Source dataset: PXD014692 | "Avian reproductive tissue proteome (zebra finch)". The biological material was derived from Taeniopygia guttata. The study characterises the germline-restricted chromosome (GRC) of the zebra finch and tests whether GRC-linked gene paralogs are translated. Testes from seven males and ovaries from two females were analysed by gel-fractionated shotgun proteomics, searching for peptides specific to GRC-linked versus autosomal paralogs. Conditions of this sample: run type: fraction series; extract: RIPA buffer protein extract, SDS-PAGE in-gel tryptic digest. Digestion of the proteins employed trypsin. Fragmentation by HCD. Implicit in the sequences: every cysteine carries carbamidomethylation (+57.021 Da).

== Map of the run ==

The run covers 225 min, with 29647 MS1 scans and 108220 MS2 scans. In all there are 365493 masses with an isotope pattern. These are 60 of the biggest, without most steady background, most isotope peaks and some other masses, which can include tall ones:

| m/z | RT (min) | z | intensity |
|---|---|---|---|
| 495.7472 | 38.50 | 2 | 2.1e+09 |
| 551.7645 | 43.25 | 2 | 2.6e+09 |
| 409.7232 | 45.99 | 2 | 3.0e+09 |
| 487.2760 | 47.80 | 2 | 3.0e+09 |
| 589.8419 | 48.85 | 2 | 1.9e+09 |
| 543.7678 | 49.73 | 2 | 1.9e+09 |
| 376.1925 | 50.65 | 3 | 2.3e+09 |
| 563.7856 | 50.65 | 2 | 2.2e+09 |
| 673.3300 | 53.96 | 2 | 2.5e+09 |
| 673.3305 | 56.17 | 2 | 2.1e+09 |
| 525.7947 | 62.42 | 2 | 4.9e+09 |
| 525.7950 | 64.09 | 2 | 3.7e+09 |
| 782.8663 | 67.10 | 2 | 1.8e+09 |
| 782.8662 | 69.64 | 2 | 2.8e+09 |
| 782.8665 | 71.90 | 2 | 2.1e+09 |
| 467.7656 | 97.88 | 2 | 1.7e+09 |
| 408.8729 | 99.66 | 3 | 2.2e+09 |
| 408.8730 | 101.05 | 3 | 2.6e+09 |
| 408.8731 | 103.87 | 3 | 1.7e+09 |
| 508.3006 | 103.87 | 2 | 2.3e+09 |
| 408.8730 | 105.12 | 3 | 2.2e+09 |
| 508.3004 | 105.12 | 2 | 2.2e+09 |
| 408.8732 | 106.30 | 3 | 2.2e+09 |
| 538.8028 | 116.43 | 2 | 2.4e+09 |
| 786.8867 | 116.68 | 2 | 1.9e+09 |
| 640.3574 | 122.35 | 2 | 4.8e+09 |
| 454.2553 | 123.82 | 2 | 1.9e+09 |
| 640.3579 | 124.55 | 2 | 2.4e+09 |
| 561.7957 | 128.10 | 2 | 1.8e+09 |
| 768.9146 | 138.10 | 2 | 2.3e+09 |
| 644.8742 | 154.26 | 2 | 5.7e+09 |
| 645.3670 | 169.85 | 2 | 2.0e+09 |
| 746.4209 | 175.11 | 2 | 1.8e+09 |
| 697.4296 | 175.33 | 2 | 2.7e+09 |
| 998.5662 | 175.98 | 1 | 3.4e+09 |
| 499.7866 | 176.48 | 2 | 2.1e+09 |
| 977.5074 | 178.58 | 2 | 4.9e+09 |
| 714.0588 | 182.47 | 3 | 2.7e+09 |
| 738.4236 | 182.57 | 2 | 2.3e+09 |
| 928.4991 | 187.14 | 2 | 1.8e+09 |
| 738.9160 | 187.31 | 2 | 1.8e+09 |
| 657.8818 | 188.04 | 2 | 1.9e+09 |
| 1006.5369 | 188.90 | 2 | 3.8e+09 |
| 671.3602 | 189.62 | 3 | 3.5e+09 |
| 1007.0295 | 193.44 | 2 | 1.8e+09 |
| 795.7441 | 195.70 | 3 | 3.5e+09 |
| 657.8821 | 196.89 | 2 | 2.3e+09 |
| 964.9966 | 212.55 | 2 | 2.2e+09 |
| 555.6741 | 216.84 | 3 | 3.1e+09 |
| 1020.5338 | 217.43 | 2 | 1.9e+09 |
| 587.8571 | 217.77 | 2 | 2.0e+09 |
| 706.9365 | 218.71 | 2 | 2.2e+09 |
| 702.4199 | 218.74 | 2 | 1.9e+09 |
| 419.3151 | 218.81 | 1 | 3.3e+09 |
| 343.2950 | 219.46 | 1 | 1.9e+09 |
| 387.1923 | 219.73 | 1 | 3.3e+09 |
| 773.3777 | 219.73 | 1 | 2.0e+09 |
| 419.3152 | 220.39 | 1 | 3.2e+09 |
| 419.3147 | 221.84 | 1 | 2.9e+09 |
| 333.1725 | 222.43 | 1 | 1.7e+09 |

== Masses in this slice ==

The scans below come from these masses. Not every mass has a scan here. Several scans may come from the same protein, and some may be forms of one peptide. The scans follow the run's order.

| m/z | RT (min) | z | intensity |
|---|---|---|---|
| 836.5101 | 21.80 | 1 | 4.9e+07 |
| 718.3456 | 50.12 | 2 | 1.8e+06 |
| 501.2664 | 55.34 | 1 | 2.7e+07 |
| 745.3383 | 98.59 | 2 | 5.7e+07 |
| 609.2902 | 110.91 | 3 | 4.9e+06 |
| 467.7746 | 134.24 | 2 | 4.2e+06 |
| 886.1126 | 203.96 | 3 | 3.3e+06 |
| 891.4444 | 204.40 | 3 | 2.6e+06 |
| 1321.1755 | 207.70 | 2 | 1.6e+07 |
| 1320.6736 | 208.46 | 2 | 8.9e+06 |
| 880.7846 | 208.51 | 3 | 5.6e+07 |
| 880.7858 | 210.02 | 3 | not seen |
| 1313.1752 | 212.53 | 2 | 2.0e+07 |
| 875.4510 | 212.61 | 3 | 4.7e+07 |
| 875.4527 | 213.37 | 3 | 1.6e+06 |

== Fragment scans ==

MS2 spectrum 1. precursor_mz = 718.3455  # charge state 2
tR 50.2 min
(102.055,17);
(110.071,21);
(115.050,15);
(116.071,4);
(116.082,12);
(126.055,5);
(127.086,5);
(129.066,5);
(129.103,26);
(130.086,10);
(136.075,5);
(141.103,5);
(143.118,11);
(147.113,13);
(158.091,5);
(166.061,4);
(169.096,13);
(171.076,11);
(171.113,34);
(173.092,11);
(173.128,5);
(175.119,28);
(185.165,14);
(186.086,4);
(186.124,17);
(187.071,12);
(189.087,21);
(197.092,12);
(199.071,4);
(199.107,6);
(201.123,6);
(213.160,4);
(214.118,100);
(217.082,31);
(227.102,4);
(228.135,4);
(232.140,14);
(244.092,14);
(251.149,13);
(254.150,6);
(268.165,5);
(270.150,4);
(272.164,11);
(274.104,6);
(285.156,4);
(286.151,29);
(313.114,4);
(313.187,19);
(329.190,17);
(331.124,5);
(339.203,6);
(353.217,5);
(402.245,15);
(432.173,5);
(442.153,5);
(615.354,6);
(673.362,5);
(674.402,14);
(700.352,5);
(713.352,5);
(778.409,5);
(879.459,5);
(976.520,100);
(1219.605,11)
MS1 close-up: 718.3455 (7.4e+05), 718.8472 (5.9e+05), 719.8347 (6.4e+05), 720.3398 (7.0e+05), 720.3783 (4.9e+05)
Candidate: SQ(deam)GGEPTYNVAVGR (confident)
Ions assigned: immonium E at 102.055 | immonium Y at 136.075 | y1-NH3 at 158.091 | y1 at 175.119 | a2 at 189.087 | b2-H2O at 199.071 | b2 at 217.082 | AVG internal at 228.135 | y2 at 232.140 | Q(deam)GG internal at 244.092 | b3 at 274.104 | NVA internal at 285.156 | b4-H2O at 313.114 | b4 at 331.124 | y4 at 402.245 | b5-H2O at 442.153 | y6 at 615.354 | y8 at 879.459 | y9 at 976.520 | y12 at 1219.605

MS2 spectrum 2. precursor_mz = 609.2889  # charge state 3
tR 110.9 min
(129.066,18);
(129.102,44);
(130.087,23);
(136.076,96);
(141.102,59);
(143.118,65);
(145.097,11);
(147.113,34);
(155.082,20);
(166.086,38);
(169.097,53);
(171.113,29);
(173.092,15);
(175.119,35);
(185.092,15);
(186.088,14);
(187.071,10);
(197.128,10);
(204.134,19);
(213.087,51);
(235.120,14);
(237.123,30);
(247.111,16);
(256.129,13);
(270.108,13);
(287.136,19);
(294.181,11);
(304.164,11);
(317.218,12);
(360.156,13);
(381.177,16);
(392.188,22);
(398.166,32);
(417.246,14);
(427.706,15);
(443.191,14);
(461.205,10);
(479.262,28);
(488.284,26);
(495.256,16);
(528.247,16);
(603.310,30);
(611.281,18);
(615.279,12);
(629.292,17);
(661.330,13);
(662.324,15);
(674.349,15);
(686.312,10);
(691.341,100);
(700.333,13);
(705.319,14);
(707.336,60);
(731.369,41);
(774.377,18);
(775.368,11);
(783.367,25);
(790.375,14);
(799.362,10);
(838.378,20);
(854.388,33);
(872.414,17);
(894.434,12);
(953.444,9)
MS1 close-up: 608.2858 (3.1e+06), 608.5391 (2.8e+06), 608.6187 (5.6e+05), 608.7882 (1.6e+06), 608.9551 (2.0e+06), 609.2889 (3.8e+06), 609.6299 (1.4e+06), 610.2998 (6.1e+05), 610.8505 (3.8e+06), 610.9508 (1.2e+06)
Candidate: unknown

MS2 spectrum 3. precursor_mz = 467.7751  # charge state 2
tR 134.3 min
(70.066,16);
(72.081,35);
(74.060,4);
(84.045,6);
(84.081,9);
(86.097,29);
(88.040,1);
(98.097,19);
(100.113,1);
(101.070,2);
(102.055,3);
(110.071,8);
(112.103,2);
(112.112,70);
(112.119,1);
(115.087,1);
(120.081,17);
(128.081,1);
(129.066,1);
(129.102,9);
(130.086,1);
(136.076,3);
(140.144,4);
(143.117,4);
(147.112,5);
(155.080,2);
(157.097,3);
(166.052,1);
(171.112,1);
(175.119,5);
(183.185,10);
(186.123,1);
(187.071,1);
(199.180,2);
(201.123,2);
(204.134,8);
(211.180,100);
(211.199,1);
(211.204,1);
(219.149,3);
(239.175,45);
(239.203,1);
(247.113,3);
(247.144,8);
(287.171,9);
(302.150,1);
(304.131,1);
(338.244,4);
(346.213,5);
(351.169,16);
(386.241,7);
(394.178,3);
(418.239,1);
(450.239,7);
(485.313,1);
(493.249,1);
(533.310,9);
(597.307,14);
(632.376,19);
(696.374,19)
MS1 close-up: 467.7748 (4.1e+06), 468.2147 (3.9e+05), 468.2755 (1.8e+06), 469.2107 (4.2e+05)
Candidate: (+26)-VLVFVM(ox)GK (likely)
Ions assigned: immonium V at 72.081 | immonium K-NH3 at 84.081 | immonium L/I at 86.097 | a1 at 98.097 | immonium F at 120.081 | y1-H2O at 129.102 | y1-NH3 at 130.086 | y1 at 147.112 | y2-H2O at 186.123 | y2 at 204.134 | a2 at 211.180 | VF-CO internal at 219.149 | b2 at 239.175 | VM(ox) internal at 247.113 | VF internal at 247.144 | y3-CH4SO at 287.171 | VM(ox)G internal at 304.131 | b3 at 338.244 | VFV internal at 346.213 | y3 at 351.169 | y4-CH4SO at 386.241 | FVM(ox) internal at 394.178 | y4 at 450.239 | b4 at 485.313 | VFVM(ox) internal at 493.249 | y5-CH4SO at 533.310 | y5 at 597.307 | y6-CH4SO at 632.376 | y6 at 696.374

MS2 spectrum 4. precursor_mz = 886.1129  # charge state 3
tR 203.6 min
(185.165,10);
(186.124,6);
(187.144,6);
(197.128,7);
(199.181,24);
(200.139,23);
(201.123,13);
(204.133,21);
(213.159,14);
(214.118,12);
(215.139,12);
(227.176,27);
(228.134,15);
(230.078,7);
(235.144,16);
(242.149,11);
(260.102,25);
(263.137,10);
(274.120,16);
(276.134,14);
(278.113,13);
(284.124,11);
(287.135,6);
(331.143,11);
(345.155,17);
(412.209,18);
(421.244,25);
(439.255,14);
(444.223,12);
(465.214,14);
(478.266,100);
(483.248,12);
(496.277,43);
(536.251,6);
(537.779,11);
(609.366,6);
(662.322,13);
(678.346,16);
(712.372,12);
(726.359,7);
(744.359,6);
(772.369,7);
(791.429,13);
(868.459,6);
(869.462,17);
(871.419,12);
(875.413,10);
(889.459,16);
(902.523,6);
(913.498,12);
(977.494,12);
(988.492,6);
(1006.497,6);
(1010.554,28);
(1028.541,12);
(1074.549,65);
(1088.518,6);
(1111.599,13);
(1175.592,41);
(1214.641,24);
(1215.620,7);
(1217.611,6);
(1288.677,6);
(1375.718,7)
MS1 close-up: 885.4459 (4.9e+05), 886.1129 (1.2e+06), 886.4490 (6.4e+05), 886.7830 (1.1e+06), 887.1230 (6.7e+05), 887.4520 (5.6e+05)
Candidate: YVW(ox)AATAGGIFQSITPGEIDM(ox)IVGK (probable)
Ions assigned: y2-H2O at 186.124 | y2 at 204.133 | GGI internal at 228.134 | a2 at 235.144 | b2 at 263.137 | PGE internal at 284.124 | TAGG internal at 287.135 | W(ox)AA internal at 345.155 | VW(ox)AA internal at 444.223 | b3 at 465.214 | b4 at 536.251 | y10++ at 537.779 | y6 at 678.346 | y7 at 791.429 | b9-H2O at 875.413 | y9-CH4SO at 913.498 | y9 at 977.494 | b10-H2O at 988.492 | b10 at 1006.497 | y10-CH4SO at 1010.554 | y10 at 1074.549 | y11-CH4SO at 1111.599 | y11 at 1175.592 | y12 at 1288.677 | y13 at 1375.718

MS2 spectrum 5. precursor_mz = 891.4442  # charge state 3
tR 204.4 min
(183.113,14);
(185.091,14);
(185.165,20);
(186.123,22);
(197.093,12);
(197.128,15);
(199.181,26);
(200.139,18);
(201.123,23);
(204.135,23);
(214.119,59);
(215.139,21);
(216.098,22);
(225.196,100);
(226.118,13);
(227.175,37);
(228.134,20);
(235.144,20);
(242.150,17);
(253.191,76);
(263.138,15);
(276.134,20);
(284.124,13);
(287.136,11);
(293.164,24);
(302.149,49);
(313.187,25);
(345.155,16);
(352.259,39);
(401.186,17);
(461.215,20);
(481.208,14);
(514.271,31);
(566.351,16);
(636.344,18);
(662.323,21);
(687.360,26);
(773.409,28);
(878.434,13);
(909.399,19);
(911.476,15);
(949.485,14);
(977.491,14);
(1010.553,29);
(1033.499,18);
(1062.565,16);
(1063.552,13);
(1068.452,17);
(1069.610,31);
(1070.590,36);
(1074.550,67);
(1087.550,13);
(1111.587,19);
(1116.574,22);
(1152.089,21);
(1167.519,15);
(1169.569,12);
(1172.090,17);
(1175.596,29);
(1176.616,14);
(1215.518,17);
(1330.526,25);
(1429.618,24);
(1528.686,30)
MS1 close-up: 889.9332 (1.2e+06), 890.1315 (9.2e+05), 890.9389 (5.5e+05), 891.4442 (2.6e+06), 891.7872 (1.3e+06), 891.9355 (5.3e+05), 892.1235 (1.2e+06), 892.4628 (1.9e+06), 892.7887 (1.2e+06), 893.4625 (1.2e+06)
Candidate: YVW(diox)AATAGGIFQSITPGEIDM(ox)IVGK (possible)
Ions assigned: y2-H2O at 186.123 | y2 at 204.135 | a2 at 235.144 | b2 at 263.138 | b3 at 481.208 | y7-H2O at 773.409 | b9 at 909.399 | y9 at 977.491 | y10-CH4SO at 1010.553 | y10 at 1074.550 | y22-H2O++ at 1087.550 | b11 at 1169.569 | y11 at 1175.596

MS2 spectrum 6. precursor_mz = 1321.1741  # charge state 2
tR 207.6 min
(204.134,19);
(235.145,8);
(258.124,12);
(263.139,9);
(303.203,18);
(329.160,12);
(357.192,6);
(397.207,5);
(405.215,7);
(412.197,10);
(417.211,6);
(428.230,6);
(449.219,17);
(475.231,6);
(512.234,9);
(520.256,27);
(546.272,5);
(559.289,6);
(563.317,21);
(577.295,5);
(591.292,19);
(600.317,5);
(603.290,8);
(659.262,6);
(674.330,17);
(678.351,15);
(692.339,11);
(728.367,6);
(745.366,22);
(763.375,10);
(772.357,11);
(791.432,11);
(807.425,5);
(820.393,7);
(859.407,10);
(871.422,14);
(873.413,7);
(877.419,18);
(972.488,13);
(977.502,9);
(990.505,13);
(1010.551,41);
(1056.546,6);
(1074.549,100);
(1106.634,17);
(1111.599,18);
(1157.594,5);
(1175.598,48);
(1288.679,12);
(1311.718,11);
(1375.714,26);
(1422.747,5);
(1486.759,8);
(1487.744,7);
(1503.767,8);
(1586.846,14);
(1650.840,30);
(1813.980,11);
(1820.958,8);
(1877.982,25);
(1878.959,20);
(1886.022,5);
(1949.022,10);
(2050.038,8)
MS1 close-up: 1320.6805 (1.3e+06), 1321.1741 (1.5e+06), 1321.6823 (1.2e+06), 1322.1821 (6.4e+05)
Candidate: YVWAATAGGIFQSITPGEIDM(ox)IVGK as its M+1 isotope (confident)
Ions assigned: y2 at 204.134 | a2 at 235.145 | WA internal at 258.124 | b2 at 263.139 | y3 at 303.203 | WAA internal at 329.160 | VWA internal at 357.192 | PGEI internal at 397.207 | VWAA internal at 428.230 | b3 at 449.219 | PGEID internal at 512.234 | b4 at 520.256 | y5 at 563.317 | b5 at 591.292 | b6-H2O at 674.330 | y6 at 678.351 | b6 at 692.339 | b7-H2O at 745.366 | b7 at 763.375 | y7 at 791.432 | b8 at 820.393 | b9-H2O at 859.407 | b9 at 877.419 | b10-H2O at 972.488 | y9 at 977.502 | b10 at 990.505 | y10-CH4SO at 1010.551 | y10-H2O at 1056.546 | y10 at 1074.549 | y11-CH4SO at 1111.599 | y11-H2O at 1157.594 | y11 at 1175.598 | y12 at 1288.679 | y13-CH4SO at 1311.718 | y13 at 1375.714 | y14-NH3 at 1486.759 | y14 at 1503.767 | y15-CH4SO at 1586.846 | y15 at 1650.840 | y18-CH4SO at 1813.980 | y17 at 1820.958 | y18 at 1877.982 | y19 at 1949.022 | y20 at 2050.038

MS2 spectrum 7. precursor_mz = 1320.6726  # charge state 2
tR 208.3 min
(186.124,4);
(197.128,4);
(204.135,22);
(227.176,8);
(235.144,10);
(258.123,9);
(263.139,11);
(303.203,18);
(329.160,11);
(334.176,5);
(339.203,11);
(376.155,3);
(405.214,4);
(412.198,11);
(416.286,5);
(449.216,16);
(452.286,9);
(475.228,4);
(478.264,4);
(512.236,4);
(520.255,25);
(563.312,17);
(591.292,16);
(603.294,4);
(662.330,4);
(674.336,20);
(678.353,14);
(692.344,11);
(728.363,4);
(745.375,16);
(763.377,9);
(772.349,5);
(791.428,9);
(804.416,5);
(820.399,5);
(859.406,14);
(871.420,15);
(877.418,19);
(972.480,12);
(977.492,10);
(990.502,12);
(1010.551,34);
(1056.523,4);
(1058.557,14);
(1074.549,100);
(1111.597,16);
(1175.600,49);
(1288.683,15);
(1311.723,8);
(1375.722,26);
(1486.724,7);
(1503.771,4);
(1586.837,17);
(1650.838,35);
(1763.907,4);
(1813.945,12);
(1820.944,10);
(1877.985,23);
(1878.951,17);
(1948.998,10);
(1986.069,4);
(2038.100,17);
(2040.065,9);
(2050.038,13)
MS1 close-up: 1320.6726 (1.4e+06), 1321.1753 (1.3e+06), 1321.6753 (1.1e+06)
Compared with scan 4, this peptide measures about 15.99 Da lighter. Shared peaks include that scan's y2, y6, y7, y9, y10, y11, y12 and y13. Shifted by that mass: scan 4's b3 to 449.216, b4 to 520.255, b10 to 990.502.
Candidate: YVWAATAGGIFQSITPGEIDM(ox)IVGK (confident)
Ions assigned: y2-H2O at 186.124 | y2 at 204.135 | a2 at 235.144 | WA internal at 258.123 | b2 at 263.139 | y3 at 303.203 | WAA internal at 329.160 | IDM(ox) internal at 376.155 | y4 at 416.286 | b3 at 449.216 | PGEID internal at 512.236 | b4 at 520.255 | y5 at 563.312 | b5 at 591.292 | b6-H2O at 674.336 | y6 at 678.353 | b6 at 692.344 | b7-H2O at 745.375 | b7 at 763.377 | y7 at 791.428 | b8 at 820.399 | b9-H2O at 859.406 | b9 at 877.418 | b10-H2O at 972.480 | y9 at 977.492 | b10 at 990.502 | y10-CH4SO at 1010.551 | y10-H2O at 1056.523 | y10 at 1074.549 | y11-CH4SO at 1111.597 | y11 at 1175.600 | y12 at 1288.683 | y13-CH4SO at 1311.723 | y13 at 1375.722 | y14-NH3 at 1486.724 | y14 at 1503.771 | y15-CH4SO at 1586.837 | y15 at 1650.838 | y16 at 1763.907 | y17 at 1820.944 | y18 at 1877.985 | y19 at 1948.998 | y20 at 2050.038

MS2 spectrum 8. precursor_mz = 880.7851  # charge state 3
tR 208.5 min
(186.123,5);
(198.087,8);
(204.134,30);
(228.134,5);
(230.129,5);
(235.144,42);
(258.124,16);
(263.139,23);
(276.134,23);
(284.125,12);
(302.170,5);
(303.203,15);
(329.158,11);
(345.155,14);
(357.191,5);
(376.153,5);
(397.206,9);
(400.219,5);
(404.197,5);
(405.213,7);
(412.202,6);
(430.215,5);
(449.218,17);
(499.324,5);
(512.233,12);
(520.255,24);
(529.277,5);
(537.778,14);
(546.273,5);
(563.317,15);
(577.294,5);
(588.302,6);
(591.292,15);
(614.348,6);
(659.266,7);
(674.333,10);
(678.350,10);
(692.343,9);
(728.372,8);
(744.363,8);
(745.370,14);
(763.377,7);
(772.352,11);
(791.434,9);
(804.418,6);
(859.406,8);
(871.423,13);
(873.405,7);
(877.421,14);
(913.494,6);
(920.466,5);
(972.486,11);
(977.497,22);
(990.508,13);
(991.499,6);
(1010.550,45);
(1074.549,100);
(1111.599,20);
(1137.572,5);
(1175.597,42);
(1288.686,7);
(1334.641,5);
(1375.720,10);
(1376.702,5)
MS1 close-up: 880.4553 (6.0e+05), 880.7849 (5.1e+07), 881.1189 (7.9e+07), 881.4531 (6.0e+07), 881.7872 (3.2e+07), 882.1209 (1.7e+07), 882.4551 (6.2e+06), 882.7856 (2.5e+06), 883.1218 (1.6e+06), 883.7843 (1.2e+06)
Same neutral mass as scan 7, in a different charge state and at about the same time. The peaks in common include that scan's y5, y6, y7, y9, y10, y11, y12 and y13.
Candidate: YVWAATAGGIFQSITPGEIDM(ox)IVGK (confident)
Ions assigned: y2-H2O at 186.123 | y2 at 204.134 | GGI internal at 228.134 | WA-CO internal at 230.129 | a2 at 235.144 | WA internal at 258.124 | b2 at 263.139 | FQ internal at 276.134 | PGE internal at 284.125 | SIT internal at 302.170 | y3 at 303.203 | WAA internal at 329.158 | VWA internal at 357.191 | IDM(ox) internal at 376.153 | PGEI internal at 397.206 | b3 at 449.218 | y5-CH4SO at 499.324 | PGEID internal at 512.233 | b4 at 520.255 | y10++ at 537.778 | y5 at 563.317 | y11++ at 588.302 | b5 at 591.292 | y6-CH4SO at 614.348 | PGEIDM(ox) internal at 659.266 | b6-H2O at 674.333 | y6 at 678.350 | b6 at 692.343 | b7-H2O at 745.370 | b7 at 763.377 | y7 at 791.434 | b9-H2O at 859.406 | b9 at 877.421 | y9-CH4SO at 913.494 | b10-H2O at 972.486 | y9 at 977.497 | b10 at 990.508 | y10-CH4SO at 1010.550 | y10 at 1074.549 | y11-CH4SO at 1111.599 | b11 at 1137.572 | y11 at 1175.597 | y12 at 1288.686 | b13-H2O at 1334.641 | y13 at 1375.720

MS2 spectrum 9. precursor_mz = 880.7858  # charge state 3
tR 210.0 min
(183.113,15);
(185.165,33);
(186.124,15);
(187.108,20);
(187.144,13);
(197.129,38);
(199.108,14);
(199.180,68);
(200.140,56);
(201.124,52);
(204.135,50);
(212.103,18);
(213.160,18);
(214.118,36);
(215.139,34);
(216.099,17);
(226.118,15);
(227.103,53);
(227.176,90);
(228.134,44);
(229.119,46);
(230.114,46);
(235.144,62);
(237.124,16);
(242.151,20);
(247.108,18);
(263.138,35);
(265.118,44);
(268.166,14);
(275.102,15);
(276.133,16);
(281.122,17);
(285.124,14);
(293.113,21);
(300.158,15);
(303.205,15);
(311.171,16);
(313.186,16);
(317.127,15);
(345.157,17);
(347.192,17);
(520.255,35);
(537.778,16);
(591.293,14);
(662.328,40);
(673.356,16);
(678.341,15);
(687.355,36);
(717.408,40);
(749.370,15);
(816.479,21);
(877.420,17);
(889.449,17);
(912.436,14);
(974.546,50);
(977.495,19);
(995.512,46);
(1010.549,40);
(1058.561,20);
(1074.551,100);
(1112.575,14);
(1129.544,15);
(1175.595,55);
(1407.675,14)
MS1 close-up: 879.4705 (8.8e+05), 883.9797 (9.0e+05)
Same precursor as scan 8, but 2 min later. Shared peaks include that scan's b5, b9, y2, y3, y9, y10, y10++ and y11.
Candidate: YVWAATAGGIFQSITPGEIDM(ox)IVGK (probable)
Ions assigned: y2-H2O at 186.124 | y2-NH3 at 187.108 | y2 at 204.135 | TAG-H2O internal at 212.103 | GGI internal at 228.134 | TAG internal at 230.114 | a2 at 235.144 | b2 at 263.138 | GEI internal at 300.158 | y3 at 303.205 | b4 at 520.255 | y10++ at 537.778 | b5 at 591.293 | b9 at 877.420 | y9 at 977.495 | y10-CH4SO at 1010.549 | y10 at 1074.551 | y11 at 1175.595

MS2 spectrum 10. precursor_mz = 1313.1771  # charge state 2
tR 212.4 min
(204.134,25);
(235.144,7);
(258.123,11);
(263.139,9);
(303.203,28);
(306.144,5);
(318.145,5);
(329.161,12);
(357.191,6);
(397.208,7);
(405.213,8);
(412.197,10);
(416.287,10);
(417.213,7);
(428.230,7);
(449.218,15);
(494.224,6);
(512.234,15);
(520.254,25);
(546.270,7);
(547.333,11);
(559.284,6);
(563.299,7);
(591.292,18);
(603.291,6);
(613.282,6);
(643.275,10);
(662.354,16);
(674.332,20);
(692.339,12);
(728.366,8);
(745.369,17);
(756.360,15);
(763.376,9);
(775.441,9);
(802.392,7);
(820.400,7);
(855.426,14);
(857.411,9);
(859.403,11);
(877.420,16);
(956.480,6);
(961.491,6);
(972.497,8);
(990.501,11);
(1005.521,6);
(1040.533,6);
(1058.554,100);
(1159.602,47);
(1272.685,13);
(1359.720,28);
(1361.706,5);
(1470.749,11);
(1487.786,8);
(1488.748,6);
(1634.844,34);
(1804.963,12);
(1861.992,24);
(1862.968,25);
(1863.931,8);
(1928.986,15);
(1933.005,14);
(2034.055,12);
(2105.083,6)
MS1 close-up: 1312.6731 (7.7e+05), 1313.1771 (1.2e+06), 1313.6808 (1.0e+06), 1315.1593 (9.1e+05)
Candidate: YVWAATAGGIFQSITPGEIDMIVGK as its M+1 isotope (confident)
Ions assigned: y2 at 204.134 | a2 at 235.144 | WA internal at 258.123 | b2 at 263.139 | y3 at 303.203 | WAA internal at 329.161 | VWA internal at 357.191 | PGEI internal at 397.208 | y4 at 416.287 | VWAA internal at 428.230 | b3 at 449.218 | PGEID internal at 512.234 | b4 at 520.254 | y5 at 547.333 | a5 at 563.299 | b5 at 591.292 | PGEIDM internal at 643.275 | y6 at 662.354 | b6-H2O at 674.332 | b6 at 692.339 | b7-H2O at 745.369 | b7 at 763.376 | y7 at 775.441 | b8-H2O at 802.392 | b8 at 820.400 | b9-H2O at 859.403 | b9 at 877.420 | y9 at 961.491 | b10-H2O at 972.497 | b10 at 990.501 | y10-H2O at 1040.533 | y10 at 1058.554 | y11 at 1159.602 | y12 at 1272.685 | y13 at 1359.720 | y14-NH3 at 1470.749 | y14 at 1487.786 | y15 at 1634.844 | y17 at 1804.963 | y19 at 1933.005 | y20 at 2034.055 | y21 at 2105.083

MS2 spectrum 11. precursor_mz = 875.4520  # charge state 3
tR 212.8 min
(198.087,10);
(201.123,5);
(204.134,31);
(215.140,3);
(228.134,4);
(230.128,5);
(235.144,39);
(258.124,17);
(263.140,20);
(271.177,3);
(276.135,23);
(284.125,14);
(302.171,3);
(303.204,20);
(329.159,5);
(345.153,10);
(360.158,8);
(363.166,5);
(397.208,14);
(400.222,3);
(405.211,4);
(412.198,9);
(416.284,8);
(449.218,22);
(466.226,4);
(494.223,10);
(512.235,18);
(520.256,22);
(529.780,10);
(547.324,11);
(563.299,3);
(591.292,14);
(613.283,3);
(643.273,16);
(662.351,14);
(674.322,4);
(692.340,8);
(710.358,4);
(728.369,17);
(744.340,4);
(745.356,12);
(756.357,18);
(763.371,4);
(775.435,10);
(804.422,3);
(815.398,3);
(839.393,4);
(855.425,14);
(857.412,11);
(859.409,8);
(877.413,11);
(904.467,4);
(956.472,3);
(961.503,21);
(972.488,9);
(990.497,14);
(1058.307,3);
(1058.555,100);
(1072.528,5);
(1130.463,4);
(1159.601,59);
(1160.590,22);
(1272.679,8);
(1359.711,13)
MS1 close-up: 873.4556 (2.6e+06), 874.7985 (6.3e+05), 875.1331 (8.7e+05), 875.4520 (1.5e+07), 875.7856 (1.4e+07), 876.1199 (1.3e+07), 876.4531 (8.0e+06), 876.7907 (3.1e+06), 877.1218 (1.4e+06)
Against scan 7, this peptide measures about 16.00 Da lighter. The peaks in common include scan 7's b5, b6, b7, b9, b10, y2, y3 and y4. Shifted by that mass: scan 7's y5 to 547.324, y6 to 662.351, y7 to 775.435, y9 to 961.503, y10 to 1058.555.
Candidate: YVWAATAGGIFQSITPGEIDMIVGK (confident)
Ions assigned: SI internal at 201.123 | y2 at 204.134 | IT internal at 215.140 | GGI internal at 228.134 | WA-CO internal at 230.128 | a2 at 235.144 | WA internal at 258.124 | b2 at 263.140 | FQ internal at 276.135 | PGE internal at 284.125 | SIT internal at 302.171 | y3 at 303.204 | WAA internal at 329.159 | FQS-H2O internal at 345.153 | IDM internal at 360.158 | FQS internal at 363.166 | PGEI internal at 397.208 | y4 at 416.284 | b3 at 449.218 | PGEID internal at 512.235 | b4 at 520.256 | y10++ at 529.780 | y5 at 547.324 | a5 at 563.299 | b5 at 591.292 | PGEIDM internal at 643.273 | y6 at 662.351 | b6-H2O at 674.322 | b6 at 692.340 | b7-H2O at 745.356 | b7 at 763.371 | y7 at 775.435 | b9-H2O at 859.409 | b9 at 877.413 | y8 at 904.467 | y9 at 961.503 | b10-H2O at 972.488 | b10 at 990.497 | y10 at 1058.555 | y11 at 1159.601 | y12 at 1272.679 | y13 at 1359.711

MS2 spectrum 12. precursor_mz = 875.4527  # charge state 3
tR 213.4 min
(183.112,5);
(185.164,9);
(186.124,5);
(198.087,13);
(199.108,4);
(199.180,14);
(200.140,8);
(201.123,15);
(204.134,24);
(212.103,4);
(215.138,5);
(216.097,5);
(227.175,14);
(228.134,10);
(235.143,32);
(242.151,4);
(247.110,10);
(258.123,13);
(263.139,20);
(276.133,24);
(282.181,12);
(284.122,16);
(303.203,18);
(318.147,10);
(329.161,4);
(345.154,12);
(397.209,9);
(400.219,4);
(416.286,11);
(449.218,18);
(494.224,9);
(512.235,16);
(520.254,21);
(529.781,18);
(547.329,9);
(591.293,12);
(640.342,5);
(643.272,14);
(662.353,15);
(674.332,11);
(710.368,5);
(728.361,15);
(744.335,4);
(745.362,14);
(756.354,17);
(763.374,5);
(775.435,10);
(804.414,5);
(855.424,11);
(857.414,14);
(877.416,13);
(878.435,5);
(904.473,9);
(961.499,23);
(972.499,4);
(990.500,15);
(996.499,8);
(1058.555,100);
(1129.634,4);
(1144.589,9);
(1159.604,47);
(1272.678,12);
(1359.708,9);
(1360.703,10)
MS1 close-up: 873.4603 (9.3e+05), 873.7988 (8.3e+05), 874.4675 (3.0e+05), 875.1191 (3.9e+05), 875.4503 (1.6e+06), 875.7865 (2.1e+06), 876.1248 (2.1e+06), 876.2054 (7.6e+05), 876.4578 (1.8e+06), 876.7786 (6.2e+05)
Same precursor as scan 11. The peaks in common include that scan's y7, y8, y9, y10, y10++, y11, y12 and y13.
Candidate: YVWAATAGGIFQSITPGEIDMIVGK (confident)
Ions assigned: SI-H2O internal at 183.112 | y2-H2O at 186.124 | QS-H2O internal at 198.087 | TP internal at 199.108 | SI internal at 201.123 | y2 at 204.134 | IT internal at 215.138 | QS internal at 216.097 | GGI internal at 228.134 | a2 at 235.143 | WA internal at 258.123 | b2 at 263.139 | FQ internal at 276.133 | PGE internal at 284.122 | y3 at 303.203 | WAA internal at 329.161 | PGEI internal at 397.209 | y4 at 416.286 | b3 at 449.218 | PGEID internal at 512.235 | b4 at 520.254 | y10++ at 529.781 | y5 at 547.329 | b5 at 591.293 | PGEIDM internal at 643.272 | y6 at 662.353 | b6-H2O at 674.332 | b7-H2O at 745.362 | b7 at 763.374 | y7 at 775.435 | b9 at 877.416 | y8 at 904.473 | y9 at 961.499 | b10-H2O at 972.499 | b10 at 990.500 | y10 at 1058.555 | y11 at 1159.604 | y12 at 1272.678 | y13 at 1359.708 | y13 iso1 at 1360.703

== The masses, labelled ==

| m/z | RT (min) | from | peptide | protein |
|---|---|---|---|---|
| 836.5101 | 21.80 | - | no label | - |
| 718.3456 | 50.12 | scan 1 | SQ(deam)GGEPTYNVAVGR | PFN2 |
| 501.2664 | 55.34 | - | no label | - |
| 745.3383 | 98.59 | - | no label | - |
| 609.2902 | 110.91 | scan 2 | no label | - |
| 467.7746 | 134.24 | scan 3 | (+26)-VLVFVM(ox)GK (uncertain) | PFN2, if the peptide is right |
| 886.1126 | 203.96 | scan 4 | YVW(ox)AATAGGIFQSITPGEIDM(ox)IVGK | PFN2 |
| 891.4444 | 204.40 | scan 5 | YVW(diox)AATAGGIFQSITPGEIDM(ox)IVGK (only a guess) | PFN2, if the peptide is right |
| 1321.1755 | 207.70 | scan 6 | YVWAATAGGIFQSITPGEIDM(ox)IVGK as its M+1 isotope | PFN2 |
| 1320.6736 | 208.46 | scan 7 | YVWAATAGGIFQSITPGEIDM(ox)IVGK | PFN2 |
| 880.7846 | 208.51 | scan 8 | YVWAATAGGIFQSITPGEIDM(ox)IVGK | PFN2 |
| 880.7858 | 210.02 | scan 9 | YVWAATAGGIFQSITPGEIDM(ox)IVGK | PFN2 |
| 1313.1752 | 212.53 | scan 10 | YVWAATAGGIFQSITPGEIDMIVGK as its M+1 isotope | PFN2 |
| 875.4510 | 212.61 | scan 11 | YVWAATAGGIFQSITPGEIDMIVGK | PFN2 |
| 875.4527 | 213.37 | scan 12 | YVWAATAGGIFQSITPGEIDMIVGK | PFN2 |

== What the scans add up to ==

- Scans 1, 4, 6, 7, 8, 9, 10, 11 and 12: 2 peptides of Profilin (PFN2, A0A674GRB4). These scans cover residues 265-289 and 327-340 of its 375 residues. Scans 3 and 5 may belong here too.